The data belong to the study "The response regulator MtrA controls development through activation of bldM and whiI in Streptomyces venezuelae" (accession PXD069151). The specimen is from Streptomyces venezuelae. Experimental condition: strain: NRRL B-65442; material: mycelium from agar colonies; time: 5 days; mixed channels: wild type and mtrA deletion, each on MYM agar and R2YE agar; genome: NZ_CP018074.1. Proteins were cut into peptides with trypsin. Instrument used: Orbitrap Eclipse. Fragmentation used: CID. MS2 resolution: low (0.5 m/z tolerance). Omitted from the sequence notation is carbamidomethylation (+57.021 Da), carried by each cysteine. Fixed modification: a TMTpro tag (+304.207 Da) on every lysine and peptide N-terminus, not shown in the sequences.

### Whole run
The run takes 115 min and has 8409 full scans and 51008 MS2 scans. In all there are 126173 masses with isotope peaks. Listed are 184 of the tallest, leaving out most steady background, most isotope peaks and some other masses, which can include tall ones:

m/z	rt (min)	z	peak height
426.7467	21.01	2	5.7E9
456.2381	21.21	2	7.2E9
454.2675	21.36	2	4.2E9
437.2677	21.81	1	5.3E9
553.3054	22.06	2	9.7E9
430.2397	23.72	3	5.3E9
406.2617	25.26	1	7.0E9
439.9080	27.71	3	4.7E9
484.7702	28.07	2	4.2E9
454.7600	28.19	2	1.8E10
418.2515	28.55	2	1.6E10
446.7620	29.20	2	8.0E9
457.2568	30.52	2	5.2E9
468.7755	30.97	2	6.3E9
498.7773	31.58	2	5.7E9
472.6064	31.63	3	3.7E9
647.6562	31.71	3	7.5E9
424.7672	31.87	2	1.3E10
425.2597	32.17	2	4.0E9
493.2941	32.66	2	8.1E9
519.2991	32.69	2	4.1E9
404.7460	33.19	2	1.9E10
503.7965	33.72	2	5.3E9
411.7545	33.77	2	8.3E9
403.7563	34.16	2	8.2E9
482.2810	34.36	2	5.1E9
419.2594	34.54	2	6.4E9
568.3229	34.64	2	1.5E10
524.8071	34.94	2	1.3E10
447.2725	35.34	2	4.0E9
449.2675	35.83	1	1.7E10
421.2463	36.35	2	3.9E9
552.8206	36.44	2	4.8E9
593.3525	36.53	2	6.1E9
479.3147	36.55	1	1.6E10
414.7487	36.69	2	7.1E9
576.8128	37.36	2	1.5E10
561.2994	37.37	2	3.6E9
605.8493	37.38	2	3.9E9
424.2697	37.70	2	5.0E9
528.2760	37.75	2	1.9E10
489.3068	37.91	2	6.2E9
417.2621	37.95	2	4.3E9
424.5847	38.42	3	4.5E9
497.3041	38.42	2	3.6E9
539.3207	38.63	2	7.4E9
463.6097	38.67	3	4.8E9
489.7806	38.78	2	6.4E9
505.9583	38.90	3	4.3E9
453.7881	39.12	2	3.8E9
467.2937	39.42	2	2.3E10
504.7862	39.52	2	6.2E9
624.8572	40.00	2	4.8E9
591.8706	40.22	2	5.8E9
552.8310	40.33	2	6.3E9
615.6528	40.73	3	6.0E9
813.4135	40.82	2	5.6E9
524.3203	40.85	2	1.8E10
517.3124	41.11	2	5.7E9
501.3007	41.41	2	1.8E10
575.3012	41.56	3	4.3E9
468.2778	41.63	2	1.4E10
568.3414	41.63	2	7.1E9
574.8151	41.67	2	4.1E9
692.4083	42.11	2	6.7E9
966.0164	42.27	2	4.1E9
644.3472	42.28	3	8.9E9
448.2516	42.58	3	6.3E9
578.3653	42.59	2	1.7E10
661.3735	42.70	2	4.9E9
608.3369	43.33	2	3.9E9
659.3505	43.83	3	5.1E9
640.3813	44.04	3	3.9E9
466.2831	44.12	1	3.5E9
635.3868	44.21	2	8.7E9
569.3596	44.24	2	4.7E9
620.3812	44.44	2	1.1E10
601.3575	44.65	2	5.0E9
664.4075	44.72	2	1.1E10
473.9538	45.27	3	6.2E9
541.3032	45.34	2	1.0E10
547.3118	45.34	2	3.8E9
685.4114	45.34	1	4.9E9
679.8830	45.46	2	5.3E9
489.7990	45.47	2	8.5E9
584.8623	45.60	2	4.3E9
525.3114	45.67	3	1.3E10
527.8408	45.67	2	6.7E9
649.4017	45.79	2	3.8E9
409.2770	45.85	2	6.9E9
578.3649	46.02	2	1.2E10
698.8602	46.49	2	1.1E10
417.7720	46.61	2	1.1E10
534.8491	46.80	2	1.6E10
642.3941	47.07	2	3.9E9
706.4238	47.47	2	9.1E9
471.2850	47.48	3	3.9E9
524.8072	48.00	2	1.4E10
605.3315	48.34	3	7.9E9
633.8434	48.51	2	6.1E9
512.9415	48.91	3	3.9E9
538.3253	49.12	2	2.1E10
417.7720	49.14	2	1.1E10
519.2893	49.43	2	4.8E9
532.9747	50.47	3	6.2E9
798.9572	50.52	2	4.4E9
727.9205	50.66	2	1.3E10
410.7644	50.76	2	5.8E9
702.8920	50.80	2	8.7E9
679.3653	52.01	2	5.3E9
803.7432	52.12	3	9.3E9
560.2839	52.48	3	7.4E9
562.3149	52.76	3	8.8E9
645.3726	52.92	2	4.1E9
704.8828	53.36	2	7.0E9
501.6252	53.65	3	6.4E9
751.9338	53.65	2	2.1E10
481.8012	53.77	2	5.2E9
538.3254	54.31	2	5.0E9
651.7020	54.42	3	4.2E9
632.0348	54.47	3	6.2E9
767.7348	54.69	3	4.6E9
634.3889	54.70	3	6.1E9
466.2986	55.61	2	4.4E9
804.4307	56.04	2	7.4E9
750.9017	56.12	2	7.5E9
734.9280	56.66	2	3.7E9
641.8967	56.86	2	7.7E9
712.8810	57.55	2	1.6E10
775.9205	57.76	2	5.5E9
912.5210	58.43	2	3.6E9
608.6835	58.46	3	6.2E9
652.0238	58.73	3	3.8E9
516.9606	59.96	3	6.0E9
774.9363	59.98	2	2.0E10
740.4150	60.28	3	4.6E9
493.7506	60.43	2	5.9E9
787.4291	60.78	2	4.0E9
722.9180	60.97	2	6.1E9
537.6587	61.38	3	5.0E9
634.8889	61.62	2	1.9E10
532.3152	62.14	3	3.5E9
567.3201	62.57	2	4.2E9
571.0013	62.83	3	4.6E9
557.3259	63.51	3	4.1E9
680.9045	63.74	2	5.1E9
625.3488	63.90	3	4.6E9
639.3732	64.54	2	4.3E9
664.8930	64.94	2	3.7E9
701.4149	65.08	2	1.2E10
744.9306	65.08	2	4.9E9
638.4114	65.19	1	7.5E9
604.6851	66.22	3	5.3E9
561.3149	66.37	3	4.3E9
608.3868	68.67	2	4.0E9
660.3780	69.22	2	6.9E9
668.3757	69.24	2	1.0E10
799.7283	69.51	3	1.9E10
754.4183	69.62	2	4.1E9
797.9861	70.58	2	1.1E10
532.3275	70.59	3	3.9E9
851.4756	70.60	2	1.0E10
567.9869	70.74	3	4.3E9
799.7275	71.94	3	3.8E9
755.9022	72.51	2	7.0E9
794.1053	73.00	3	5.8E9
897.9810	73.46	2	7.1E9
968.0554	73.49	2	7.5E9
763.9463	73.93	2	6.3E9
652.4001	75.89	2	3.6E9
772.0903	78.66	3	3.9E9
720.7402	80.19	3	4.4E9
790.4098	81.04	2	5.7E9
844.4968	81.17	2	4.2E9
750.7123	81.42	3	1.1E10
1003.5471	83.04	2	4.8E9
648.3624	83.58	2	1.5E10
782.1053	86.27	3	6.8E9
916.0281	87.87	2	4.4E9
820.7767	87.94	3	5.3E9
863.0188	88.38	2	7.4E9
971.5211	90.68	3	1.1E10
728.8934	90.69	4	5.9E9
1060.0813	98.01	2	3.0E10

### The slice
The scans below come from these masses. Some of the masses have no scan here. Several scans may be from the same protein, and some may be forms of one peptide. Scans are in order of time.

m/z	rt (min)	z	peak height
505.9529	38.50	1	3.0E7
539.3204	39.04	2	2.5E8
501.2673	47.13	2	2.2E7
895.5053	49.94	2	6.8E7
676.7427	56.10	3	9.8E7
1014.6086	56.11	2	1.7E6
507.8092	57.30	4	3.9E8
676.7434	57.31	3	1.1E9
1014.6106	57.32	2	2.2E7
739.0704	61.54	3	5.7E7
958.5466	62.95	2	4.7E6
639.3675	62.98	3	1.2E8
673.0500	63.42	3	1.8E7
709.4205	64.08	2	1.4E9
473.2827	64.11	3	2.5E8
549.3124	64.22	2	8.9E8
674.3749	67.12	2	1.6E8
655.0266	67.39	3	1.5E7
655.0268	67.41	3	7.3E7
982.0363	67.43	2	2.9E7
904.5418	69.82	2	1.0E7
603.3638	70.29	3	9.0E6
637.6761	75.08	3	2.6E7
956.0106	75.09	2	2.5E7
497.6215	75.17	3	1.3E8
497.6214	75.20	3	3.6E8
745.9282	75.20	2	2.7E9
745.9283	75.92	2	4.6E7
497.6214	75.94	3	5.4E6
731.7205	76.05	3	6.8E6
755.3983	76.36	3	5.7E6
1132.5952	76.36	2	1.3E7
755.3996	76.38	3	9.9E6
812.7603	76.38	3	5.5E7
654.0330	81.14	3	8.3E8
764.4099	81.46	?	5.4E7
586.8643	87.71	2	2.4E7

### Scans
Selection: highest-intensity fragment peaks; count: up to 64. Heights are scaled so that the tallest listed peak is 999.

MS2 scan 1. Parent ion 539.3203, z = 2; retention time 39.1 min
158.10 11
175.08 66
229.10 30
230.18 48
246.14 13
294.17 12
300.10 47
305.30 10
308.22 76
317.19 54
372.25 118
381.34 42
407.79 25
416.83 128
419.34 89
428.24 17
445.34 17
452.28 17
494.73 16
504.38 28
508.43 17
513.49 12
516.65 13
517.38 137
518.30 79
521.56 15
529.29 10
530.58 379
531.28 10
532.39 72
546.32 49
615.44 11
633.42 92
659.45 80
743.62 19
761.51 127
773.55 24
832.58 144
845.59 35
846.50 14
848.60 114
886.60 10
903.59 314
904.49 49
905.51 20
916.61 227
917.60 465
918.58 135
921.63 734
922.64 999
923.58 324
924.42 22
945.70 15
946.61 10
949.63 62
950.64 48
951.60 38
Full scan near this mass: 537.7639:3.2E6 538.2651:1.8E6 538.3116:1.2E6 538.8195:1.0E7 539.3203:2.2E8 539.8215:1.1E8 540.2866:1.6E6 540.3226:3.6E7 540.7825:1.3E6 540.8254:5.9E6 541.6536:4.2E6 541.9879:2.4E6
Assignments: 175.08 y1; 317.19 y3; 546.32 y5; 659.45 y6; 419.34 b1; 532.39 b2; 633.42 b3; 761.51 b4; 832.58 b5; 903.59 b6; 229.10 y2-NH3; 504.38 a2; 530.58 prec-H2O++; 904.49 b6 iso1
Peptide call: NLTQAAR, 0.99
From: NDP-hexose 4-ketoreductase (DEJ49_20595, A0A5P2CJW6)

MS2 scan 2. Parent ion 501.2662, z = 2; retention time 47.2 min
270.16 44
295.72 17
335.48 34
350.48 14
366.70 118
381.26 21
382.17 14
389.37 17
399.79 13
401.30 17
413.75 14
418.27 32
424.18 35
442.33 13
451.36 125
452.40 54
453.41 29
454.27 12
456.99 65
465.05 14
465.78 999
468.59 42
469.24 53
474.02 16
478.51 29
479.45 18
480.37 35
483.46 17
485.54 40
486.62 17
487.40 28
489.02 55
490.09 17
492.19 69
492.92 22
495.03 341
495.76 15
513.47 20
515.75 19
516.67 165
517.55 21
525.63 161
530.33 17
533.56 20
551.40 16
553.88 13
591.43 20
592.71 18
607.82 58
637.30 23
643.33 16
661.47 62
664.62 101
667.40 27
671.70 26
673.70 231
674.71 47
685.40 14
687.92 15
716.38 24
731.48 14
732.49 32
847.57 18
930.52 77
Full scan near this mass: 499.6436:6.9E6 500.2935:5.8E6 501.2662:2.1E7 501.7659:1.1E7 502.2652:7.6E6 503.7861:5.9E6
Assignments: none
Peptide call: unknown

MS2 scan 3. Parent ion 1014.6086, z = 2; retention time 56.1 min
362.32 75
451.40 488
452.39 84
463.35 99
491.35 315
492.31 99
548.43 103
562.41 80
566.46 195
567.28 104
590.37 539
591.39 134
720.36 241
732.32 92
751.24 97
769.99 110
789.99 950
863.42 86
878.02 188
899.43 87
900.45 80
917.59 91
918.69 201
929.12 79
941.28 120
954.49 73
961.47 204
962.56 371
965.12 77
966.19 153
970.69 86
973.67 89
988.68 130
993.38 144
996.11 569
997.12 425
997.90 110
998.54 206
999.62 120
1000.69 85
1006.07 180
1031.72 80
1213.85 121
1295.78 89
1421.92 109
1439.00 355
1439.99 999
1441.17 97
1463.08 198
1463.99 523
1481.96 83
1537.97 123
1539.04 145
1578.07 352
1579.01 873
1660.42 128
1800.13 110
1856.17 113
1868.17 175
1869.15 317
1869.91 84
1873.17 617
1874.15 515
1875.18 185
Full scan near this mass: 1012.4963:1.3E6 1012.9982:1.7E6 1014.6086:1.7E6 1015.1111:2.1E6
Assignments: 451.40 y1; 566.46 y2; 998.54 y3; 1439.00 y7; 720.36 y7++; 1537.97 y8; 362.32 b1; 491.35 b2; 590.37 b3; 917.59 b6; 1463.08 b8; 732.32 b8++; 1578.07 b9; 548.43 y2-H2O; 1421.92 y7-NH3; 899.43 b6-H2O; 463.35 a2; 562.41 a3; 452.39 y1 iso1; 492.31 b2 iso1; 591.39 b3 iso1; 999.62 y3 iso1; 1539.04 y8 iso1
Peptide call: GEVPETLKDK, 0.99
From: NDP-hexose 4-ketoreductase (DEJ49_20595, A0A5P2CJW6)

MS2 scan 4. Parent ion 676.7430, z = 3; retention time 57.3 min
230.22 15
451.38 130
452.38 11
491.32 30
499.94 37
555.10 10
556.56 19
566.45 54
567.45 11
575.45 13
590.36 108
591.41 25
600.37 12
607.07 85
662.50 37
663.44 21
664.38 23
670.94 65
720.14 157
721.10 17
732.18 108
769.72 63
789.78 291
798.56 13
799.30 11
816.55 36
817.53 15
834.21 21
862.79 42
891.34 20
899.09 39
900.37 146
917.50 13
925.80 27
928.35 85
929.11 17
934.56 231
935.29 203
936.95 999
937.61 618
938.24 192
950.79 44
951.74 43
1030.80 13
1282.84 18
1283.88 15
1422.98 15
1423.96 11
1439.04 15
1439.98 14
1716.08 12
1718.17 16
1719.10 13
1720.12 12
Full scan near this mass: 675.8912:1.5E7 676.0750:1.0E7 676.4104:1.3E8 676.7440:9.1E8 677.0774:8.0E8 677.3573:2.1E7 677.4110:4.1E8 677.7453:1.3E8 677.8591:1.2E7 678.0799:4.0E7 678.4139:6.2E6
The same neutral mass as scan 3, at another charge. Shared peaks include scan 3's b2, b3, b6, b8++, y1, y2 and y7++.
Assignments: 451.38 y1; 566.45 y2; 499.94 y3++; 607.07 y5++; 720.14 y7++; 769.72 y8++; 834.21 y9++; 491.32 b2; 590.36 b3; 816.55 b5; 917.50 b6; 732.18 b8++; 789.78 b9++; 662.50 y6-H2O++; 452.38 y1 iso1; 567.45 y2 iso1; 591.41 b3 iso1; 817.53 b5 iso1
Peptide call: GEVPETLKDK, 0.99
From: NDP-hexose 4-ketoreductase (DEJ49_20595, A0A5P2CJW6)

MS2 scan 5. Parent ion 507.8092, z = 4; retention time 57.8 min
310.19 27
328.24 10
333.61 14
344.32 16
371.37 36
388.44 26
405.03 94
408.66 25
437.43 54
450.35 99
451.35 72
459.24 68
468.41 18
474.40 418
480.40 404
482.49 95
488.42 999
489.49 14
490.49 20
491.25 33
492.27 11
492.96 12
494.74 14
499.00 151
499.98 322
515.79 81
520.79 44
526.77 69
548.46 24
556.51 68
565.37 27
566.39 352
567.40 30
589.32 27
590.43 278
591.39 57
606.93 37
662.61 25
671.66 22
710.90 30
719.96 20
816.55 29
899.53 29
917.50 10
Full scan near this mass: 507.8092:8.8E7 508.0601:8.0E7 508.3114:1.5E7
The same neutral mass as scan 4, in a different charge state. The peaks in common include that scan's b2, b3, b5, b6, y2, y3++ and y5++.
Assignments: 566.39 y2; 499.98 y3++; 606.93 y5++; 405.03 y5+++; 671.66 y6++; 480.40 y7+++; 491.25 b2; 590.43 b3; 816.55 b5; 917.50 b6; 459.24 b6++; 515.79 b7++; 548.46 y2-H2O; 899.53 b6-H2O; 450.35 b6-H2O++; 492.27 b2 iso1; 567.40 y2 iso1; 591.39 b3 iso1
Peptide call: GEVPETLKDK, 0.99
From: NDP-hexose 4-ketoreductase (DEJ49_20595, A0A5P2CJW6)

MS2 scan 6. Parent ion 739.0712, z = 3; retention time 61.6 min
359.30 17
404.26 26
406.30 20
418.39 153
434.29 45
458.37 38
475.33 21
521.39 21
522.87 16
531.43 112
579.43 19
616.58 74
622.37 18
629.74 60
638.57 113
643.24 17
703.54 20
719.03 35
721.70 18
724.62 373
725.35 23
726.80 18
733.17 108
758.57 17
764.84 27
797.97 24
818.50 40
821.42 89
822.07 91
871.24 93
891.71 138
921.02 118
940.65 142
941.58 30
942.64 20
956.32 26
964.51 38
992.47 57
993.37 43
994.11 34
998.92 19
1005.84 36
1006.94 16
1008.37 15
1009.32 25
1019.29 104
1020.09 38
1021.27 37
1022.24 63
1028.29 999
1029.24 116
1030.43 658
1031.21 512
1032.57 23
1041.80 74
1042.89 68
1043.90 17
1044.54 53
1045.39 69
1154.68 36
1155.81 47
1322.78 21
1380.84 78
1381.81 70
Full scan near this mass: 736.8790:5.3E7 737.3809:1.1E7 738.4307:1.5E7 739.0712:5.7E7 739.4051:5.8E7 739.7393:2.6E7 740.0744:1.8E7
Assignments: 475.33 y5; 758.57 y8; 940.65 y10; 1041.80 y11; 1154.68 y12; 1380.84 y14; 891.71 y18++; 434.29 b1; 418.39 b5++; 531.43 b7++; 638.57 b9++; 821.42 b13++; 871.24 b14++; 458.37 y5-NH3; 818.50 b5-NH3; 1044.54 b7-NH3; 733.17 prec-H2O+++; 941.58 y10 iso1; 1381.81 y14 iso1
Peptide call: ESTGRPELTE(-18.01)AAIVVSGGR, 0.50; ESTGRPELT(-18.01)EAAIVVSGGR, 0.35
From: Electron transfer flavoprotein subunit alpha (DEJ46_34775, A0A5P2AZG6)

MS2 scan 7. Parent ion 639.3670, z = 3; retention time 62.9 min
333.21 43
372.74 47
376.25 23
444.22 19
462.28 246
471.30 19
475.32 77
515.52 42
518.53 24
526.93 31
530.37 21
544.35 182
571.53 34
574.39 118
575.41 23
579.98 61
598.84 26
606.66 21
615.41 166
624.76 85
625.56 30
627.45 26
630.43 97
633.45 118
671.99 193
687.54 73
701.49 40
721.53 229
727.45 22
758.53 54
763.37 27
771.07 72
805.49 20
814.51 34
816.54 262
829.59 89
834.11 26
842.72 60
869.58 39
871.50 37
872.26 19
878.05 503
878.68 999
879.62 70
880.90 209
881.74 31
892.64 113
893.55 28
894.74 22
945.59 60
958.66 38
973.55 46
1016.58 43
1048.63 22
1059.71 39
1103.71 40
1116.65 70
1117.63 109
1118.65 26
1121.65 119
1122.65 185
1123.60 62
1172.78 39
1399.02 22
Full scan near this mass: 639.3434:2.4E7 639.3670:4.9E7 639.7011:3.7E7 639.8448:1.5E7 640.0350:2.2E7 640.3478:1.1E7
Assignments: 376.25 y4; 475.32 y5; 574.39 y6; 687.54 y7; 758.53 y8; 829.59 y9; 530.37 y11++; 1172.78 y12; 518.53 b2; 372.74 b4++; 544.35 b7++; 579.98 b8++; 671.99 b10++; 721.53 b11++; 771.07 b12++; 814.51 b13++; 871.50 b15++; 727.45 b4-NH3; 615.41 b3 or b9++; 633.45 prec-H2O+++; 575.41 y6 iso1
Peptide call: GRPELTEAAIVVSGGR, 0.99
From: Electron transfer flavoprotein subunit alpha (DEJ46_34775, A0A5P2AZG6)

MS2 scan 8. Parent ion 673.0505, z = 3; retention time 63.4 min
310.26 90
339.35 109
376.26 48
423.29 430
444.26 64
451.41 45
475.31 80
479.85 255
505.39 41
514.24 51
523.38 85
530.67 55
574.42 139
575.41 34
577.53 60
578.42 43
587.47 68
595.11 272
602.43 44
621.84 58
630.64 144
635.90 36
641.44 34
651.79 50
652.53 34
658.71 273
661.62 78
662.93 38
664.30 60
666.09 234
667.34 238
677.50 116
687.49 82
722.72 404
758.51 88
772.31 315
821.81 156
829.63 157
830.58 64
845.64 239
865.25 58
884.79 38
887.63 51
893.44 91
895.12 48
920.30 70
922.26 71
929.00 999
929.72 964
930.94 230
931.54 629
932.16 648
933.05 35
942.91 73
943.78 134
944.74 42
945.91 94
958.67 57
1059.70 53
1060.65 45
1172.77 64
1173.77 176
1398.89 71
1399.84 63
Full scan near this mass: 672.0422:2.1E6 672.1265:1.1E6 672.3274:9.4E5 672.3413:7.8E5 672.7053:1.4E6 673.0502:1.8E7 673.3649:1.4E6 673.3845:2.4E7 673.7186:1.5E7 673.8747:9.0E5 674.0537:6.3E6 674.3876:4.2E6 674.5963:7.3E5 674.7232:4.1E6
Relative to scan 7, this peptide measures about 101.05 Da heavier. The peaks in common include that scan's y4, y5, y6, y7, y8, y9 and y12. Shifted by that mass, divided by the ion's charge: scan 7's b4++ to 423.29 (b5++ here), b7++ to 595.11 (b8++ here), b8++ to 630.64 (b9++ here), b10++ to 722.72 (b11++ here), b11++ to 772.31 (b12++ here).
Assignments: 376.26 y4; 475.31 y5; 574.42 y6; 687.49 y7; 758.51 y8; 829.63 y9; 1172.77 y12; 651.79 y13++; 1398.89 y14; 310.26 b3++; 845.64 b5; 423.29 b5++; 595.11 b8++; 630.64 b9++; 666.09 b10++; 722.72 b11++; 772.31 b12++; 821.81 b13++; 865.25 b14++; 893.44 b15++; 922.26 b16++; 602.43 b3-NH3; 884.79 b15-H2O++; 479.85 y10++ or b6++; 667.34 prec-H2O+++; 575.41 y6 iso1; 830.58 y9 iso1; 1399.84 y14 iso1
Peptide call: TGRPELTEAAIVVSGGR, 0.99
From: Electron transfer flavoprotein subunit alpha (DEJ46_34775, A0A5P2AZG6)

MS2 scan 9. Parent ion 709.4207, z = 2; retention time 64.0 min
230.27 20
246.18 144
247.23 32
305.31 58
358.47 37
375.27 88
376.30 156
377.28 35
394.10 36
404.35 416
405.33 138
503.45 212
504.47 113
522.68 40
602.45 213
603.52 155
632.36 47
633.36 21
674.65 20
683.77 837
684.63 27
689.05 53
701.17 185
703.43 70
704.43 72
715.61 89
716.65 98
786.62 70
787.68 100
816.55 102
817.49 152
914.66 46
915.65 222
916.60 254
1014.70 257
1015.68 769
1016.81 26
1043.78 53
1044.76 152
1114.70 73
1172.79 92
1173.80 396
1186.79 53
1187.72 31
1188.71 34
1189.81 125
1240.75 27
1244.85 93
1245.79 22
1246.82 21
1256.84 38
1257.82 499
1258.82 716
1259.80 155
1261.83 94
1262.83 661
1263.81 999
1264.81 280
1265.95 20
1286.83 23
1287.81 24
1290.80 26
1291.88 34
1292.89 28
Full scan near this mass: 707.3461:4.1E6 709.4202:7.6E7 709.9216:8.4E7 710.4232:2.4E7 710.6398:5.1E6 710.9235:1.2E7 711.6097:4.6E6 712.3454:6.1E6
Assignments: 246.18 y2; 375.27 y3; 632.36 y5; 703.43 y6; 816.55 y7; 915.65 y8; 1014.70 y9; 404.35 b1; 503.45 b2; 602.45 b3; 715.61 b4; 786.62 b5; 914.66 b6; 1043.78 b7; 1172.79 b8; 376.30 a1; 405.33 b1 iso1; 633.36 y5 iso1
Peptide call: VVVLAQEEAR, 0.99
From: NDP-hexose 4-ketoreductase (DEJ49_20595, A0A5P2CJW6)

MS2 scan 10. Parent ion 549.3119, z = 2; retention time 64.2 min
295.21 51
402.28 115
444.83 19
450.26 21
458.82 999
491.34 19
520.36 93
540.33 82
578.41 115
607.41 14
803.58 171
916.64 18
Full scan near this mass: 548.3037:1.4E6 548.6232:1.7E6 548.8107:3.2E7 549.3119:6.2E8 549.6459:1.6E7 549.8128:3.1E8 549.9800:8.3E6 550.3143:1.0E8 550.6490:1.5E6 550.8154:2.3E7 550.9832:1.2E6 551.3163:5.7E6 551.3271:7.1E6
Assignments: 295.21 y2; 520.36 y4; 607.41 y5; 491.34 b2; 578.41 b3; 803.58 b5; 916.64 b6; 540.33 prec-H2O++
Peptide call: SVSPQLY, 0.99
From: Electron transfer flavoprotein subunit alpha (DEJ46_34775, A0A5P2AZG6)

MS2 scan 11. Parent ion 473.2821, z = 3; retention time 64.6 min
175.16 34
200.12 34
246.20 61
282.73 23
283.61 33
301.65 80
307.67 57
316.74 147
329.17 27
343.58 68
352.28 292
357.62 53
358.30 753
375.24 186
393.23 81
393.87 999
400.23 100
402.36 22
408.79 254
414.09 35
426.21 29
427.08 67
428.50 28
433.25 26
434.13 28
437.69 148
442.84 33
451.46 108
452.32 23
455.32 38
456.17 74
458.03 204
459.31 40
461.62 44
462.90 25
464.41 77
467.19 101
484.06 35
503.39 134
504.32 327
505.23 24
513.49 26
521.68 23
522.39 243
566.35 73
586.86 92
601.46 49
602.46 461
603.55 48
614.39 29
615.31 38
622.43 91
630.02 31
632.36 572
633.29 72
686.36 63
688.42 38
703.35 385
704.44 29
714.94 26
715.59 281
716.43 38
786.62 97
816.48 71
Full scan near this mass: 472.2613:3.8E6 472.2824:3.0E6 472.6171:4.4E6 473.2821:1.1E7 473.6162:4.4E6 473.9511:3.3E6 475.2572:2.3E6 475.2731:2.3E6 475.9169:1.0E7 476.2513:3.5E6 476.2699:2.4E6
The same neutral mass as scan 9, in a different charge state. The peaks in common include scan 9's b3, b4, b5, y2, y3, y5, y6 and y7.
Assignments: 175.16 y1; 246.20 y2; 375.24 y3; 504.32 y4; 632.36 y5; 316.74 y5++; 703.35 y6; 352.28 y6++; 816.48 y7; 408.79 y7++; 503.39 b2; 602.46 b3; 715.59 b4; 786.62 b5; 393.87 b5++; 458.03 b6++; 522.39 b7++; 586.86 b8++; 622.43 b9++; 358.30 b4++ or y3-NH3; 505.23 y4 iso1; 603.55 b3 iso1; 633.29 y5 iso1; 704.44 y6 iso1; 716.43 b4 iso1
Peptide call: VVVLAQEEAR, 0.99
From: NDP-hexose 4-ketoreductase (DEJ49_20595, A0A5P2CJW6)

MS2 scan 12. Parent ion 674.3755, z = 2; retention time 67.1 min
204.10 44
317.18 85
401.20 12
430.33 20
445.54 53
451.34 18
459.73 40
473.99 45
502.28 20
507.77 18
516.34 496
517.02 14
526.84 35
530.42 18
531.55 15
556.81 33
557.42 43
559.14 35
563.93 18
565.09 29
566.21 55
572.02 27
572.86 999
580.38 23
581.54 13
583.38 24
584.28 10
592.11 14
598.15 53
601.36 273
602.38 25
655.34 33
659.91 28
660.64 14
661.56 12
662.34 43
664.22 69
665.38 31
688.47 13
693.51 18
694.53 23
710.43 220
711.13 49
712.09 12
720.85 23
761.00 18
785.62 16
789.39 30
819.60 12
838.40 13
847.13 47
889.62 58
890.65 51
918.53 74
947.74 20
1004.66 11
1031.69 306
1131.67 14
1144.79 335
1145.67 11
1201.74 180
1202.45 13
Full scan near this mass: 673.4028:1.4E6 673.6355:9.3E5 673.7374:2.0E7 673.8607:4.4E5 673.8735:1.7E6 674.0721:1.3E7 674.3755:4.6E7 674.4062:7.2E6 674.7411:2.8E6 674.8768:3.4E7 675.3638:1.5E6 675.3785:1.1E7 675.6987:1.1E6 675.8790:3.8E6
Assignments: 204.10 y2; 317.18 y3; 430.33 y4; 789.39 b4; 918.53 b5; 1031.69 b6; 1144.79 b7; 1201.74 b8; 1145.67 b7 iso1
Peptide call: QQVEEIIGQ, 0.99
From: NDP-hexose 4-ketoreductase (DEJ49_20595, A0A5P2CJW6)

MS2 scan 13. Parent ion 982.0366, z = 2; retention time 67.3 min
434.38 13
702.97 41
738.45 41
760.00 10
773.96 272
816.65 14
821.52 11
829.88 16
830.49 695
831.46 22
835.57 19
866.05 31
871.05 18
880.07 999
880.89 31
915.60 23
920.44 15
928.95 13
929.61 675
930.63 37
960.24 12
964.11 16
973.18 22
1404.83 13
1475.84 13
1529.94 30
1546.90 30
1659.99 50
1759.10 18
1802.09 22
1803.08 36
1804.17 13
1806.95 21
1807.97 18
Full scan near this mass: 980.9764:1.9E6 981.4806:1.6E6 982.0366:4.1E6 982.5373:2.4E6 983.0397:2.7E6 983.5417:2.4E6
Assignments: 434.38 b1; 835.57 b5; 1404.83 b10; 702.97 b10++; 1475.84 b11; 738.45 b11++; 1546.90 b12; 773.96 b12++; 1659.99 b13; 830.49 b13++; 1759.10 b14; 880.07 b14++; 929.61 b15++; 915.60 b6-NH3; 973.18 prec-H2O++
Peptide call: ESTGRPELTEAAIVVS, 0.99
From: Electron transfer flavoprotein subunit alpha (DEJ46_34775, A0A5P2AZG6)

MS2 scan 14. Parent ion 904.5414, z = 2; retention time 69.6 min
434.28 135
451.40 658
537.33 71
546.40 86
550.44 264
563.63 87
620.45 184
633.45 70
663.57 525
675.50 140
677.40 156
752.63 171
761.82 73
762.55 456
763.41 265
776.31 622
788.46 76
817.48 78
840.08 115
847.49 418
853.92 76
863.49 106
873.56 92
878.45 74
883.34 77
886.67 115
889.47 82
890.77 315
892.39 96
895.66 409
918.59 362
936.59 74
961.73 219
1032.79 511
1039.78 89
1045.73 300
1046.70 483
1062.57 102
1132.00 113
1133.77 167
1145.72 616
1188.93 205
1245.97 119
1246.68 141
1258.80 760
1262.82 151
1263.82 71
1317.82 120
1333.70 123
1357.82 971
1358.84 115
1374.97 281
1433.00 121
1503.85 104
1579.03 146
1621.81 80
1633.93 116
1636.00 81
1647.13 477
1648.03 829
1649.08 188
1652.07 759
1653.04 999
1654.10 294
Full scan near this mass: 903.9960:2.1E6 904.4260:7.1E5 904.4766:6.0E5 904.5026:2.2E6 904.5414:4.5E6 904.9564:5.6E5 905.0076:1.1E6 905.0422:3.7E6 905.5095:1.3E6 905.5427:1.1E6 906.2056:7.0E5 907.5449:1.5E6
Assignments: 451.40 y1; 550.44 y2; 663.57 y3; 762.55 y4; 890.77 y5; 961.73 y6; 1032.79 y7; 1188.93 y9; 1317.82 y10; 1374.97 y11; 434.28 b1; 620.45 b3; 677.40 b4; 847.49 b6; 918.59 b7; 1046.70 b8; 1145.72 b9; 1258.80 b10; 1357.82 b11; 895.66 prec-H2O++; 763.41 y4 iso1; 1358.84 b11 iso1
Peptide call: EGEGVAAQVLVK, 0.99
From: NDP-hexose 4-ketoreductase (DEJ49_20595, A0A5P2CJW6)

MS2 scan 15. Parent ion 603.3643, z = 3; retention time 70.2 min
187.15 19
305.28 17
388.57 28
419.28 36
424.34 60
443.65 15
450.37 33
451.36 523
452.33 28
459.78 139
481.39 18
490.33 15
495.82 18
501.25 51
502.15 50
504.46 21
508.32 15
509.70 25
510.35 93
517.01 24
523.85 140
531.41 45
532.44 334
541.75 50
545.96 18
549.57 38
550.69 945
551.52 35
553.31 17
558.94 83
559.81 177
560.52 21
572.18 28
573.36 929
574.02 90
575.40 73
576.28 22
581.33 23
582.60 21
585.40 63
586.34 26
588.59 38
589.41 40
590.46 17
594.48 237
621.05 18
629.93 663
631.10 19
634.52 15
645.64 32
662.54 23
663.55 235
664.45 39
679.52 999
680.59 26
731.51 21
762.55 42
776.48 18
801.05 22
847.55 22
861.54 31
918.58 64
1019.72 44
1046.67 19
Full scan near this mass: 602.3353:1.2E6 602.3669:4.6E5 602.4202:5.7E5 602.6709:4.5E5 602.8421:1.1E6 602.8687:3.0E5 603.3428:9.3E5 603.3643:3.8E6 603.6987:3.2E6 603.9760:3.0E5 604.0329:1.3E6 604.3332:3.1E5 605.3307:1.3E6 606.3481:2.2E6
Same neutral mass as scan 14, at another charge. Recurring here: scan 14's b6, b7, b8, y1, y2, y3 and y4.
Assignments: 451.36 y1; 550.69 y2; 663.55 y3; 762.55 y4; 517.01 y7++; 776.48 b5; 847.55 b6; 424.34 b6++; 918.58 b7; 459.78 b7++; 1046.67 b8; 523.85 b8++; 573.36 b9++; 629.93 b10++; 679.52 b11++; 532.44 y2-H2O; 452.33 y1 iso1; 551.52 y2 iso1; 664.45 y3 iso1
Peptide call: EGEGVAAQVLVK, 0.99
From: NDP-hexose 4-ketoreductase (DEJ49_20595, A0A5P2CJW6)

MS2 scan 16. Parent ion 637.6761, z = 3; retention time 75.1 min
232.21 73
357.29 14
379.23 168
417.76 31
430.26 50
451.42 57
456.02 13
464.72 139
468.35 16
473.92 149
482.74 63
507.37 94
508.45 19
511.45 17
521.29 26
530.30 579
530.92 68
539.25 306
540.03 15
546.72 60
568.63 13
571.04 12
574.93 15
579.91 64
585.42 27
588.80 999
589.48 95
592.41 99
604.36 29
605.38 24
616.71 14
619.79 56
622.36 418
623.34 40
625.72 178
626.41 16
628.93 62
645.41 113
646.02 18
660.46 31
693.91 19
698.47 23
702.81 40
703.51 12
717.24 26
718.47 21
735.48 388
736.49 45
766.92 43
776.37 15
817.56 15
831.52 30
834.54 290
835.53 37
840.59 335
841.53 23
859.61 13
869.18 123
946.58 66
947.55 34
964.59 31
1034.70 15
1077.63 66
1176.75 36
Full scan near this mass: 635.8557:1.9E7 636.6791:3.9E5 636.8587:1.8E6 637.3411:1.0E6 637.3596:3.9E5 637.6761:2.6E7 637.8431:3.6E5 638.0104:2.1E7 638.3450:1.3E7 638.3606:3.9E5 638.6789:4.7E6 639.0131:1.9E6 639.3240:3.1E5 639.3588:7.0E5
Assignments: 232.21 y2; 379.23 y3; 507.37 y4; 622.36 y5; 735.48 y6; 834.54 y7; 417.76 y7++; 1034.70 y9; 660.46 y12++; 592.41 b3; 964.59 b7; 482.74 b7++; 1077.63 b8; 539.25 b8++; 1176.75 b9; 588.80 b9++; 645.41 b10++; 766.92 b12++; 840.59 b13++; 869.18 b14++; 604.36 y5-H2O; 946.58 b7-H2O; 473.92 b7-H2O++; 530.30 b8-H2O++; 579.91 b9-H2O++; 831.52 b13-H2O++; 508.45 y4 iso1; 623.34 y5 iso1; 736.49 y6 iso1; 835.53 y7 iso1
Peptide call: EGTPSTSLVLDQFGR, 0.99
From: NDP-hexose 4-ketoreductase (DEJ49_20595, A0A5P2CJW6)

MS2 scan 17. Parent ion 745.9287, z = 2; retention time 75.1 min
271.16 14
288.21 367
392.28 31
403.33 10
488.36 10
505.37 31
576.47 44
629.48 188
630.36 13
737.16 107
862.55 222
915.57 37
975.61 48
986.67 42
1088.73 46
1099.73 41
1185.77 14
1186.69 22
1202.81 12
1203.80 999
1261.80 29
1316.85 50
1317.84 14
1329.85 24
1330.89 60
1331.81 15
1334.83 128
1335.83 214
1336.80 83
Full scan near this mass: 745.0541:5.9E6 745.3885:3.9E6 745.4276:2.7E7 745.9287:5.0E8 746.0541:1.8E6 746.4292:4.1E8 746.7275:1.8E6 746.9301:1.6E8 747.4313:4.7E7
Assignments: 288.21 y2; 403.33 y3; 629.48 y5; 915.57 y8; 986.67 y9; 1099.73 y10; 392.28 b1; 505.37 b2; 576.47 b3; 862.55 b6; 975.61 b7; 1088.73 b8; 1203.80 b9; 1316.85 b10; 1185.77 b9-H2O; 1186.69 b9-NH3; 737.16 prec-H2O++; 630.36 y5 iso1; 1317.84 b10 iso1
Peptide call: SLAGNDILDIR, 0.99
From: UPF0336 protein DEJ46_15940 (DEJ46_15940, A0A5P2AQW9)

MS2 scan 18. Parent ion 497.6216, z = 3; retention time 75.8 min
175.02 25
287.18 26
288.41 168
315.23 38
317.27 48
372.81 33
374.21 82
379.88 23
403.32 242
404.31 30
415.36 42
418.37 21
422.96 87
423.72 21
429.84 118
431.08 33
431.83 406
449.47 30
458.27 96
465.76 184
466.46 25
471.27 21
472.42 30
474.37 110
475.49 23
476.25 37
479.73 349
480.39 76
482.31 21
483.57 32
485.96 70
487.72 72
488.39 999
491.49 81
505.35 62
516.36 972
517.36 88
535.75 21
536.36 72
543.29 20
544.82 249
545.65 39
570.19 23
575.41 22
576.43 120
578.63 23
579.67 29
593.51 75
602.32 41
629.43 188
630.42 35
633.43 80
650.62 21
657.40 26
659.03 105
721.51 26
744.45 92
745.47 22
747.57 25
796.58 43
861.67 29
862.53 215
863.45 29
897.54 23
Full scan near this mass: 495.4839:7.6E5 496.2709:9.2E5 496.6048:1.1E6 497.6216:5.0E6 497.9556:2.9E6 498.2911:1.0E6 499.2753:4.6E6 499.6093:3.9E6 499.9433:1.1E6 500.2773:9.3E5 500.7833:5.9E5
The same neutral mass as scan 17, at another charge. The peaks in common include scan 17's b2, b3, b6, y3 and y5.
Assignments: 403.32 y3; 516.36 y4; 629.43 y5; 315.23 y5++; 744.45 y6; 372.81 y6++; 429.84 y7++; 458.27 y8++; 505.35 b2; 576.43 b3; 633.43 b4; 747.57 b5; 374.21 b5++; 862.53 b6; 431.83 b6++; 488.39 b7++; 544.82 b8++; 659.03 b10++; 897.54 y8-H2O; 422.96 b6-H2O++; 404.31 y3 iso1; 517.36 y4 iso1; 630.42 y5 iso1; 745.47 y6 iso1; 863.45 b6 iso1
Peptide call: SLAGNDILDIR, 0.99
From: UPF0336 protein DEJ46_15940 (DEJ46_15940, A0A5P2AQW9)

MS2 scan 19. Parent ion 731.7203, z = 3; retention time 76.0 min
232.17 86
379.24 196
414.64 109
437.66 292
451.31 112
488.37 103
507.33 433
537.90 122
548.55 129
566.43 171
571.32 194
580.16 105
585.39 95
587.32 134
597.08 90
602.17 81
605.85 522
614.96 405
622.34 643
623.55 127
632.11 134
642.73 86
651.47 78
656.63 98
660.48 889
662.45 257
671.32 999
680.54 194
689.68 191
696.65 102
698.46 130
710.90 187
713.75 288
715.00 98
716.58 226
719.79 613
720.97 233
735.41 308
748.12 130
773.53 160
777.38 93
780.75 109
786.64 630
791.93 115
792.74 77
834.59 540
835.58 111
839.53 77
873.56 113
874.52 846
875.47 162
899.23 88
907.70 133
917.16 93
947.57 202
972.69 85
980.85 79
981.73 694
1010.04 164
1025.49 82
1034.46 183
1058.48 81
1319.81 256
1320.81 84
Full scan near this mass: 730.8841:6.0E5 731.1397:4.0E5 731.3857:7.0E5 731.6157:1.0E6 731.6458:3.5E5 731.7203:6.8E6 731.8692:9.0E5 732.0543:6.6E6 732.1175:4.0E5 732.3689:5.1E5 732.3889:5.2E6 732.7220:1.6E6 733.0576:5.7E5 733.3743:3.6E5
Compared with scan 16, the neutral mass is about 282.13 Da heavier. The peaks in common include that scan's y2, y3, y4, y5, y6, y7 and y12++. Moved by the same mass, divided by the ion's charge: that scan's b3 to 874.52 (b7 here), b8++ to 680.54 (b12++ here), b10++ to 786.64 (b14++ here), b13++ to 981.73 (b17++ here), b14++ to 1010.04 (b18++ here).
Assignments: 232.17 y2; 379.24 y3; 507.33 y4; 622.34 y5; 735.41 y6; 834.59 y7; 947.57 y8; 1319.81 y12; 660.48 y12++; 710.90 y13++; 839.53 y16++; 587.32 b4; 716.58 b5; 773.53 b6; 874.52 b7; 1058.48 b9; 680.54 b12++; 786.64 b14++; 981.73 b17++; 1010.04 b18++; 651.47 y12-H2O++; 698.46 b5-H2O; 571.32 b10-H2O++; 614.96 b11-H2O++; 671.32 b12-H2O++; 899.23 b16-H2O++; 972.69 b17-H2O++; 488.37 a3; 835.58 y7 iso1; 875.47 b7 iso1; 1320.81 y12 iso1
Peptide call: GGPAEGTPSTSLVLDQFGR, 0.99
From: NDP-hexose 4-ketoreductase (DEJ49_20595, A0A5P2CJW6)

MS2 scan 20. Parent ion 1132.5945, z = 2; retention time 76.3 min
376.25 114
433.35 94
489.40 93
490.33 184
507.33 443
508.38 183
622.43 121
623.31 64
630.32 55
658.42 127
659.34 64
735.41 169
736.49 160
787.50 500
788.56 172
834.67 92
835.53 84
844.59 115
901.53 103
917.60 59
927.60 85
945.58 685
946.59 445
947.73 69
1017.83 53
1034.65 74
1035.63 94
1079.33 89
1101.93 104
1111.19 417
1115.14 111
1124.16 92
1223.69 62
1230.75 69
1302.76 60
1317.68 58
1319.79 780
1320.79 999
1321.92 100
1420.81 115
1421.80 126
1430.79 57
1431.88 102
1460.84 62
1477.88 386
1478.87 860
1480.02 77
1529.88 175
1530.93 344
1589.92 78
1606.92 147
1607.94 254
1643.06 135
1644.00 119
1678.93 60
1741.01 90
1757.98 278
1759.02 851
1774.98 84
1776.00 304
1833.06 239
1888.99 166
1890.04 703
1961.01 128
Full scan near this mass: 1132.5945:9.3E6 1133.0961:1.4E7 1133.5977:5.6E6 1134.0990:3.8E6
Relative to scan 19, the neutral mass is about 71.04 Da heavier. The peaks in common include that scan's y4, y5, y6, y7 and y12. Moved by the same mass: that scan's b4 to 658.42 (b5 here), b5 to 787.50 (b6 here), b6 to 844.59 (b7 here), b7 to 945.58 (b8 here).
Assignments: 507.33 y4; 622.43 y5; 735.41 y6; 834.67 y7; 1034.65 y9; 1319.79 y12; 1420.81 y13; 1477.88 y14; 1606.92 y15; 1774.98 y17; 1888.99 y19; 376.25 b1; 433.35 b2; 490.33 b3; 658.42 b5; 787.50 b6; 844.59 b7; 945.58 b8; 1230.75 b11; 1317.68 b12; 1430.79 b13; 1529.88 b14; 1643.06 b15; 1757.98 b16; 489.40 y4-H2O; 1302.76 y12-NH3; 1460.84 y14-NH3; 1589.92 y15-NH3; 927.60 b8-H2O; 630.32 a5; 917.60 a8; 508.38 y4 iso1; 623.31 y5 iso1; 659.34 b5 iso1; 788.56 b6 iso1; 946.59 b8 iso1; 1421.80 y13 iso1; 1644.00 b15 iso1
Peptide call: AGGPAEGTPSTSLVLDQFGR, 0.99
From: NDP-hexose 4-ketoreductase (DEJ49_20595, A0A5P2CJW6)

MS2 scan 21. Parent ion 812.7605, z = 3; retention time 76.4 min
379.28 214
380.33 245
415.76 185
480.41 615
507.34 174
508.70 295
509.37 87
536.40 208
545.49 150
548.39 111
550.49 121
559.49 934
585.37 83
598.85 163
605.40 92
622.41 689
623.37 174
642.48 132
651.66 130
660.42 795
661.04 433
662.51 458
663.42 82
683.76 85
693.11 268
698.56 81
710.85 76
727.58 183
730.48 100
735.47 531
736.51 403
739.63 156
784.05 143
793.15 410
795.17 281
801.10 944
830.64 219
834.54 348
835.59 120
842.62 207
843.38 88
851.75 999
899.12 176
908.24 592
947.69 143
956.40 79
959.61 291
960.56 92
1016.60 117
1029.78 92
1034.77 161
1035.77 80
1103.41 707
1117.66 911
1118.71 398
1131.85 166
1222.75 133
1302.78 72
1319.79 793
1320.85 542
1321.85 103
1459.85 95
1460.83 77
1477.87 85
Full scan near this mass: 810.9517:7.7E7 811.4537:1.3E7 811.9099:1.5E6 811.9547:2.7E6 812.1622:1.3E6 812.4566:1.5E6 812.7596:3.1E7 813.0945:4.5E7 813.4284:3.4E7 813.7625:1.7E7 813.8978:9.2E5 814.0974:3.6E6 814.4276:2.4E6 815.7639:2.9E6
Relative to scan 20, the neutral mass is about 172.09 Da heavier. The two peak together, so the shorter may have broken off the longer in the ion source. Shared peaks include scan 20's y4, y5, y6, y7, y9, y12 and y14. Shifted by that mass: scan 20's b1 to 548.39 (b3 here), b2 to 605.40 (b4 here), b3 to 662.51 (b5 here), b6 to 959.61 (b8 here), b7 to 1016.60 (b9 here).
Assignments: 379.28 y3; 507.34 y4; 622.41 y5; 735.47 y6; 834.54 y7; 947.69 y8; 1034.77 y9; 1222.75 y11; 1319.79 y12; 660.42 y12++; 710.85 y13++; 1477.87 y14; 739.63 y14++; 548.39 b3; 605.40 b4; 662.51 b5; 380.33 b6++; 959.61 b8; 1016.60 b9; 1117.66 b10; 559.49 b10++; 851.75 b16++; 908.24 b17++; 1029.78 b19++; 1103.41 b20++; 1131.85 b21++; 1302.78 y12-NH3; 1459.85 y14-H2O; 730.48 y14-H2O++; 795.17 y15-H2O++; 598.85 b11-H2O++; 642.48 b12-H2O++; 693.11 b13-H2O++; 793.15 b15-H2O++; 842.62 b16-H2O++; 899.12 b17-H2O++; 956.40 b18-H2O++; 651.66 b12++ or y12-H2O++; 830.64 b7 or y16-H2O++; 623.37 y5 iso1; 663.42 b5 iso1; 835.59 y7 iso1; 960.56 b8 iso1; 1035.77 y9 iso1; 1118.71 b10 iso1; 1320.85 y12 iso1
Peptide call: ATAGGPAEGTPSTSLVLDQFGR, 0.99
From: NDP-hexose 4-ketoreductase (DEJ49_20595, A0A5P2CJW6)

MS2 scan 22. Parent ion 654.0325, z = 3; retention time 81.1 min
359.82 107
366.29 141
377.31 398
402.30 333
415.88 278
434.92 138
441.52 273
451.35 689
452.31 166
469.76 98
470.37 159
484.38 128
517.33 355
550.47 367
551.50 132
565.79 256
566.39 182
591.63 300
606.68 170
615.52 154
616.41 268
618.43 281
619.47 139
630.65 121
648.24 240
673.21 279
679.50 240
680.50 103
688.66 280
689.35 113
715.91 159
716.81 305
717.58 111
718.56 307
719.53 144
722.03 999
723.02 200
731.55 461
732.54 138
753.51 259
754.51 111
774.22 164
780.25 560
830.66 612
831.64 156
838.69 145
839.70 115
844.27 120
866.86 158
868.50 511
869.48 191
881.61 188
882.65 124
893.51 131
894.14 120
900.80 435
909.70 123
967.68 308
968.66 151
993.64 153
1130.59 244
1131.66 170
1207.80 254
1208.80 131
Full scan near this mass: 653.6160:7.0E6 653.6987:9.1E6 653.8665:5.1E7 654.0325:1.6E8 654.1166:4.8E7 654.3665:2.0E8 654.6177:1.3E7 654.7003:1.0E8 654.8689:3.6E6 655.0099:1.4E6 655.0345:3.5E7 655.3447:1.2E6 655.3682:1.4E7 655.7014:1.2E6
Assignments: 402.30 y4; 517.33 y5; 616.41 y6; 753.51 y7; 377.31 y7++; 868.50 y8; 434.92 y8++; 967.68 y9; 484.38 y9++; 1130.59 y10; 565.79 y10++; 615.52 y11++; 618.43 b3; 731.55 b4; 830.66 b5; 993.64 b6; 1207.80 b8; 673.21 b9++; 780.25 b11++; 844.27 b13++; 893.51 b14++; 648.24 prec-H2O+++; 619.47 b3 iso1; 732.54 b4 iso1; 754.51 y7 iso1; 831.64 b5 iso1; 869.48 y8 iso1; 968.66 y9 iso1; 1131.66 y10 iso1; 1208.80 b8 iso1
Peptide call: AEILVYVDHVDGAVR, 0.99
From: Electron transfer flavoprotein subunit alpha (DEJ46_34775, A0A5P2AZG6)

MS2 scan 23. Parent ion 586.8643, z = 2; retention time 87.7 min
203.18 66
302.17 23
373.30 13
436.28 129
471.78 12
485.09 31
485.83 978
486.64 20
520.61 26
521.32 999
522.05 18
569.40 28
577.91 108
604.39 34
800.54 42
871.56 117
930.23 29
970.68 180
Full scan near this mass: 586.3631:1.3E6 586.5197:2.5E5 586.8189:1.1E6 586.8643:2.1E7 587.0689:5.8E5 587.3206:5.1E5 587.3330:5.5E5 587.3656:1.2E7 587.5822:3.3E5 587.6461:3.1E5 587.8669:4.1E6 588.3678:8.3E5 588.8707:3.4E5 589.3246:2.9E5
Assignments: 203.18 y2; 302.17 y3; 373.30 y4; 569.40 y6; 604.39 b3; 800.54 b5; 871.56 b6; 970.68 b7; 577.91 prec-H2O++
Peptide call: LGEPVAVAL, 0.50; IGEPVAVAL, 0.50
From: Electron transfer flavoprotein subunit alpha (DEJ46_34775, A0A5P2AZG6)

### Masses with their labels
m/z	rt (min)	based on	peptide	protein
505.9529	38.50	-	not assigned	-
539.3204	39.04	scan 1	NLTQAAR	NDP-hexose 4-ketoreductase (A0A5P2CJW6)
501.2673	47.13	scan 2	not assigned	-
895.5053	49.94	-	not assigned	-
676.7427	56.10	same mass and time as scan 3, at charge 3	GEVPETLKDK	NDP-hexose 4-ketoreductase (A0A5P2CJW6)
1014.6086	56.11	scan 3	GEVPETLKDK	NDP-hexose 4-ketoreductase (A0A5P2CJW6)
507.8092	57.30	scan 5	GEVPETLKDK	NDP-hexose 4-ketoreductase (A0A5P2CJW6)
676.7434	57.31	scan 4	GEVPETLKDK	NDP-hexose 4-ketoreductase (A0A5P2CJW6)
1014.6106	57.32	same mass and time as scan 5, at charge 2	GEVPETLKDK	NDP-hexose 4-ketoreductase (A0A5P2CJW6)
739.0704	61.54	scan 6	ESTGRPELTE(-18.01)AAIVVSGGR (site uncertain)	Electron transfer flavoprotein subunit alpha (A0A5P2AZG6)
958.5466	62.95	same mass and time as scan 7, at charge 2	GRPELTEAAIVVSGGR	Electron transfer flavoprotein subunit alpha (A0A5P2AZG6)
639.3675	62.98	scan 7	GRPELTEAAIVVSGGR	Electron transfer flavoprotein subunit alpha (A0A5P2AZG6)
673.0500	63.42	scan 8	TGRPELTEAAIVVSGGR	Electron transfer flavoprotein subunit alpha (A0A5P2AZG6)
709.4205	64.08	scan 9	VVVLAQEEAR	NDP-hexose 4-ketoreductase (A0A5P2CJW6)
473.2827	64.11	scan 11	VVVLAQEEAR	NDP-hexose 4-ketoreductase (A0A5P2CJW6)
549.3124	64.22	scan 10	SVSPQLY	Electron transfer flavoprotein subunit alpha (A0A5P2AZG6)
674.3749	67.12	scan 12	QQVEEIIGQ	NDP-hexose 4-ketoreductase (A0A5P2CJW6)
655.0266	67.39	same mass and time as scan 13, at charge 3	ESTGRPELTEAAIVVS	Electron transfer flavoprotein subunit alpha (A0A5P2AZG6)
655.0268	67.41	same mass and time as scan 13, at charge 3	ESTGRPELTEAAIVVS	Electron transfer flavoprotein subunit alpha (A0A5P2AZG6)
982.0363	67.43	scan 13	ESTGRPELTEAAIVVS	Electron transfer flavoprotein subunit alpha (A0A5P2AZG6)
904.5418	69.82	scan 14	EGEGVAAQVLVK	NDP-hexose 4-ketoreductase (A0A5P2CJW6)
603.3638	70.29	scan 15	EGEGVAAQVLVK	NDP-hexose 4-ketoreductase (A0A5P2CJW6)
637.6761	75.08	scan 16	EGTPSTSLVLDQFGR	NDP-hexose 4-ketoreductase (A0A5P2CJW6)
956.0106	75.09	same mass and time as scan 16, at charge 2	EGTPSTSLVLDQFGR	NDP-hexose 4-ketoreductase (A0A5P2CJW6)
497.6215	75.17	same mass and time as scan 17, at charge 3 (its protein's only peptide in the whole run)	SLAGNDILDIR	UPF0336 protein DEJ46_15940 (A0A5P2AQW9) (rests on one peptide)
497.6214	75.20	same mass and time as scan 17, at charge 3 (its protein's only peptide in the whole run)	SLAGNDILDIR	UPF0336 protein DEJ46_15940 (A0A5P2AQW9) (rests on one peptide)
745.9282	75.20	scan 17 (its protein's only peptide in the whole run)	SLAGNDILDIR	UPF0336 protein DEJ46_15940 (A0A5P2AQW9) (rests on one peptide)
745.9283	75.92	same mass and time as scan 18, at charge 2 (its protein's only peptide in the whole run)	SLAGNDILDIR	UPF0336 protein DEJ46_15940 (A0A5P2AQW9) (rests on one peptide)
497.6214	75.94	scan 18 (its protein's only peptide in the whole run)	SLAGNDILDIR	UPF0336 protein DEJ46_15940 (A0A5P2AQW9) (rests on one peptide)
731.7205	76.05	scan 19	GGPAEGTPSTSLVLDQFGR	NDP-hexose 4-ketoreductase (A0A5P2CJW6)
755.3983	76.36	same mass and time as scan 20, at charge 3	AGGPAEGTPSTSLVLDQFGR	NDP-hexose 4-ketoreductase (A0A5P2CJW6)
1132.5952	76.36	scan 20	AGGPAEGTPSTSLVLDQFGR	NDP-hexose 4-ketoreductase (A0A5P2CJW6)
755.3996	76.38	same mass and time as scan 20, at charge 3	AGGPAEGTPSTSLVLDQFGR	NDP-hexose 4-ketoreductase (A0A5P2CJW6)
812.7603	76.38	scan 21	ATAGGPAEGTPSTSLVLDQFGR	NDP-hexose 4-ketoreductase (A0A5P2CJW6)
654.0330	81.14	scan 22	AEILVYVDHVDGAVR	Electron transfer flavoprotein subunit alpha (A0A5P2AZG6)
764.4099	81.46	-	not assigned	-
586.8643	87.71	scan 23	LGEPVAVAL (I or L uncertain)	Electron transfer flavoprotein subunit alpha (A0A5P2AZG6)

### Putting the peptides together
- Scans 1, 3, 4, 5, 9, 11, 12, 14, 15, 16, 19, 20 and 21: 9 peptides of NDP-hexose 4-ketoreductase (DEJ49_20595, A0A5P2CJW6). These scans cover residues 12-21, 61-69, 115-126, 151-179 and 232-241 of its 842 residues.
- Scans 6, 7, 8, 10, 13, 22 and 23: 7 peptides of Electron transfer flavoprotein subunit alpha (DEJ46_34775, A0A5P2AZG6). These scans cover residues 2-16, 29-37, 190-208 and 254-260 of its 320 residues.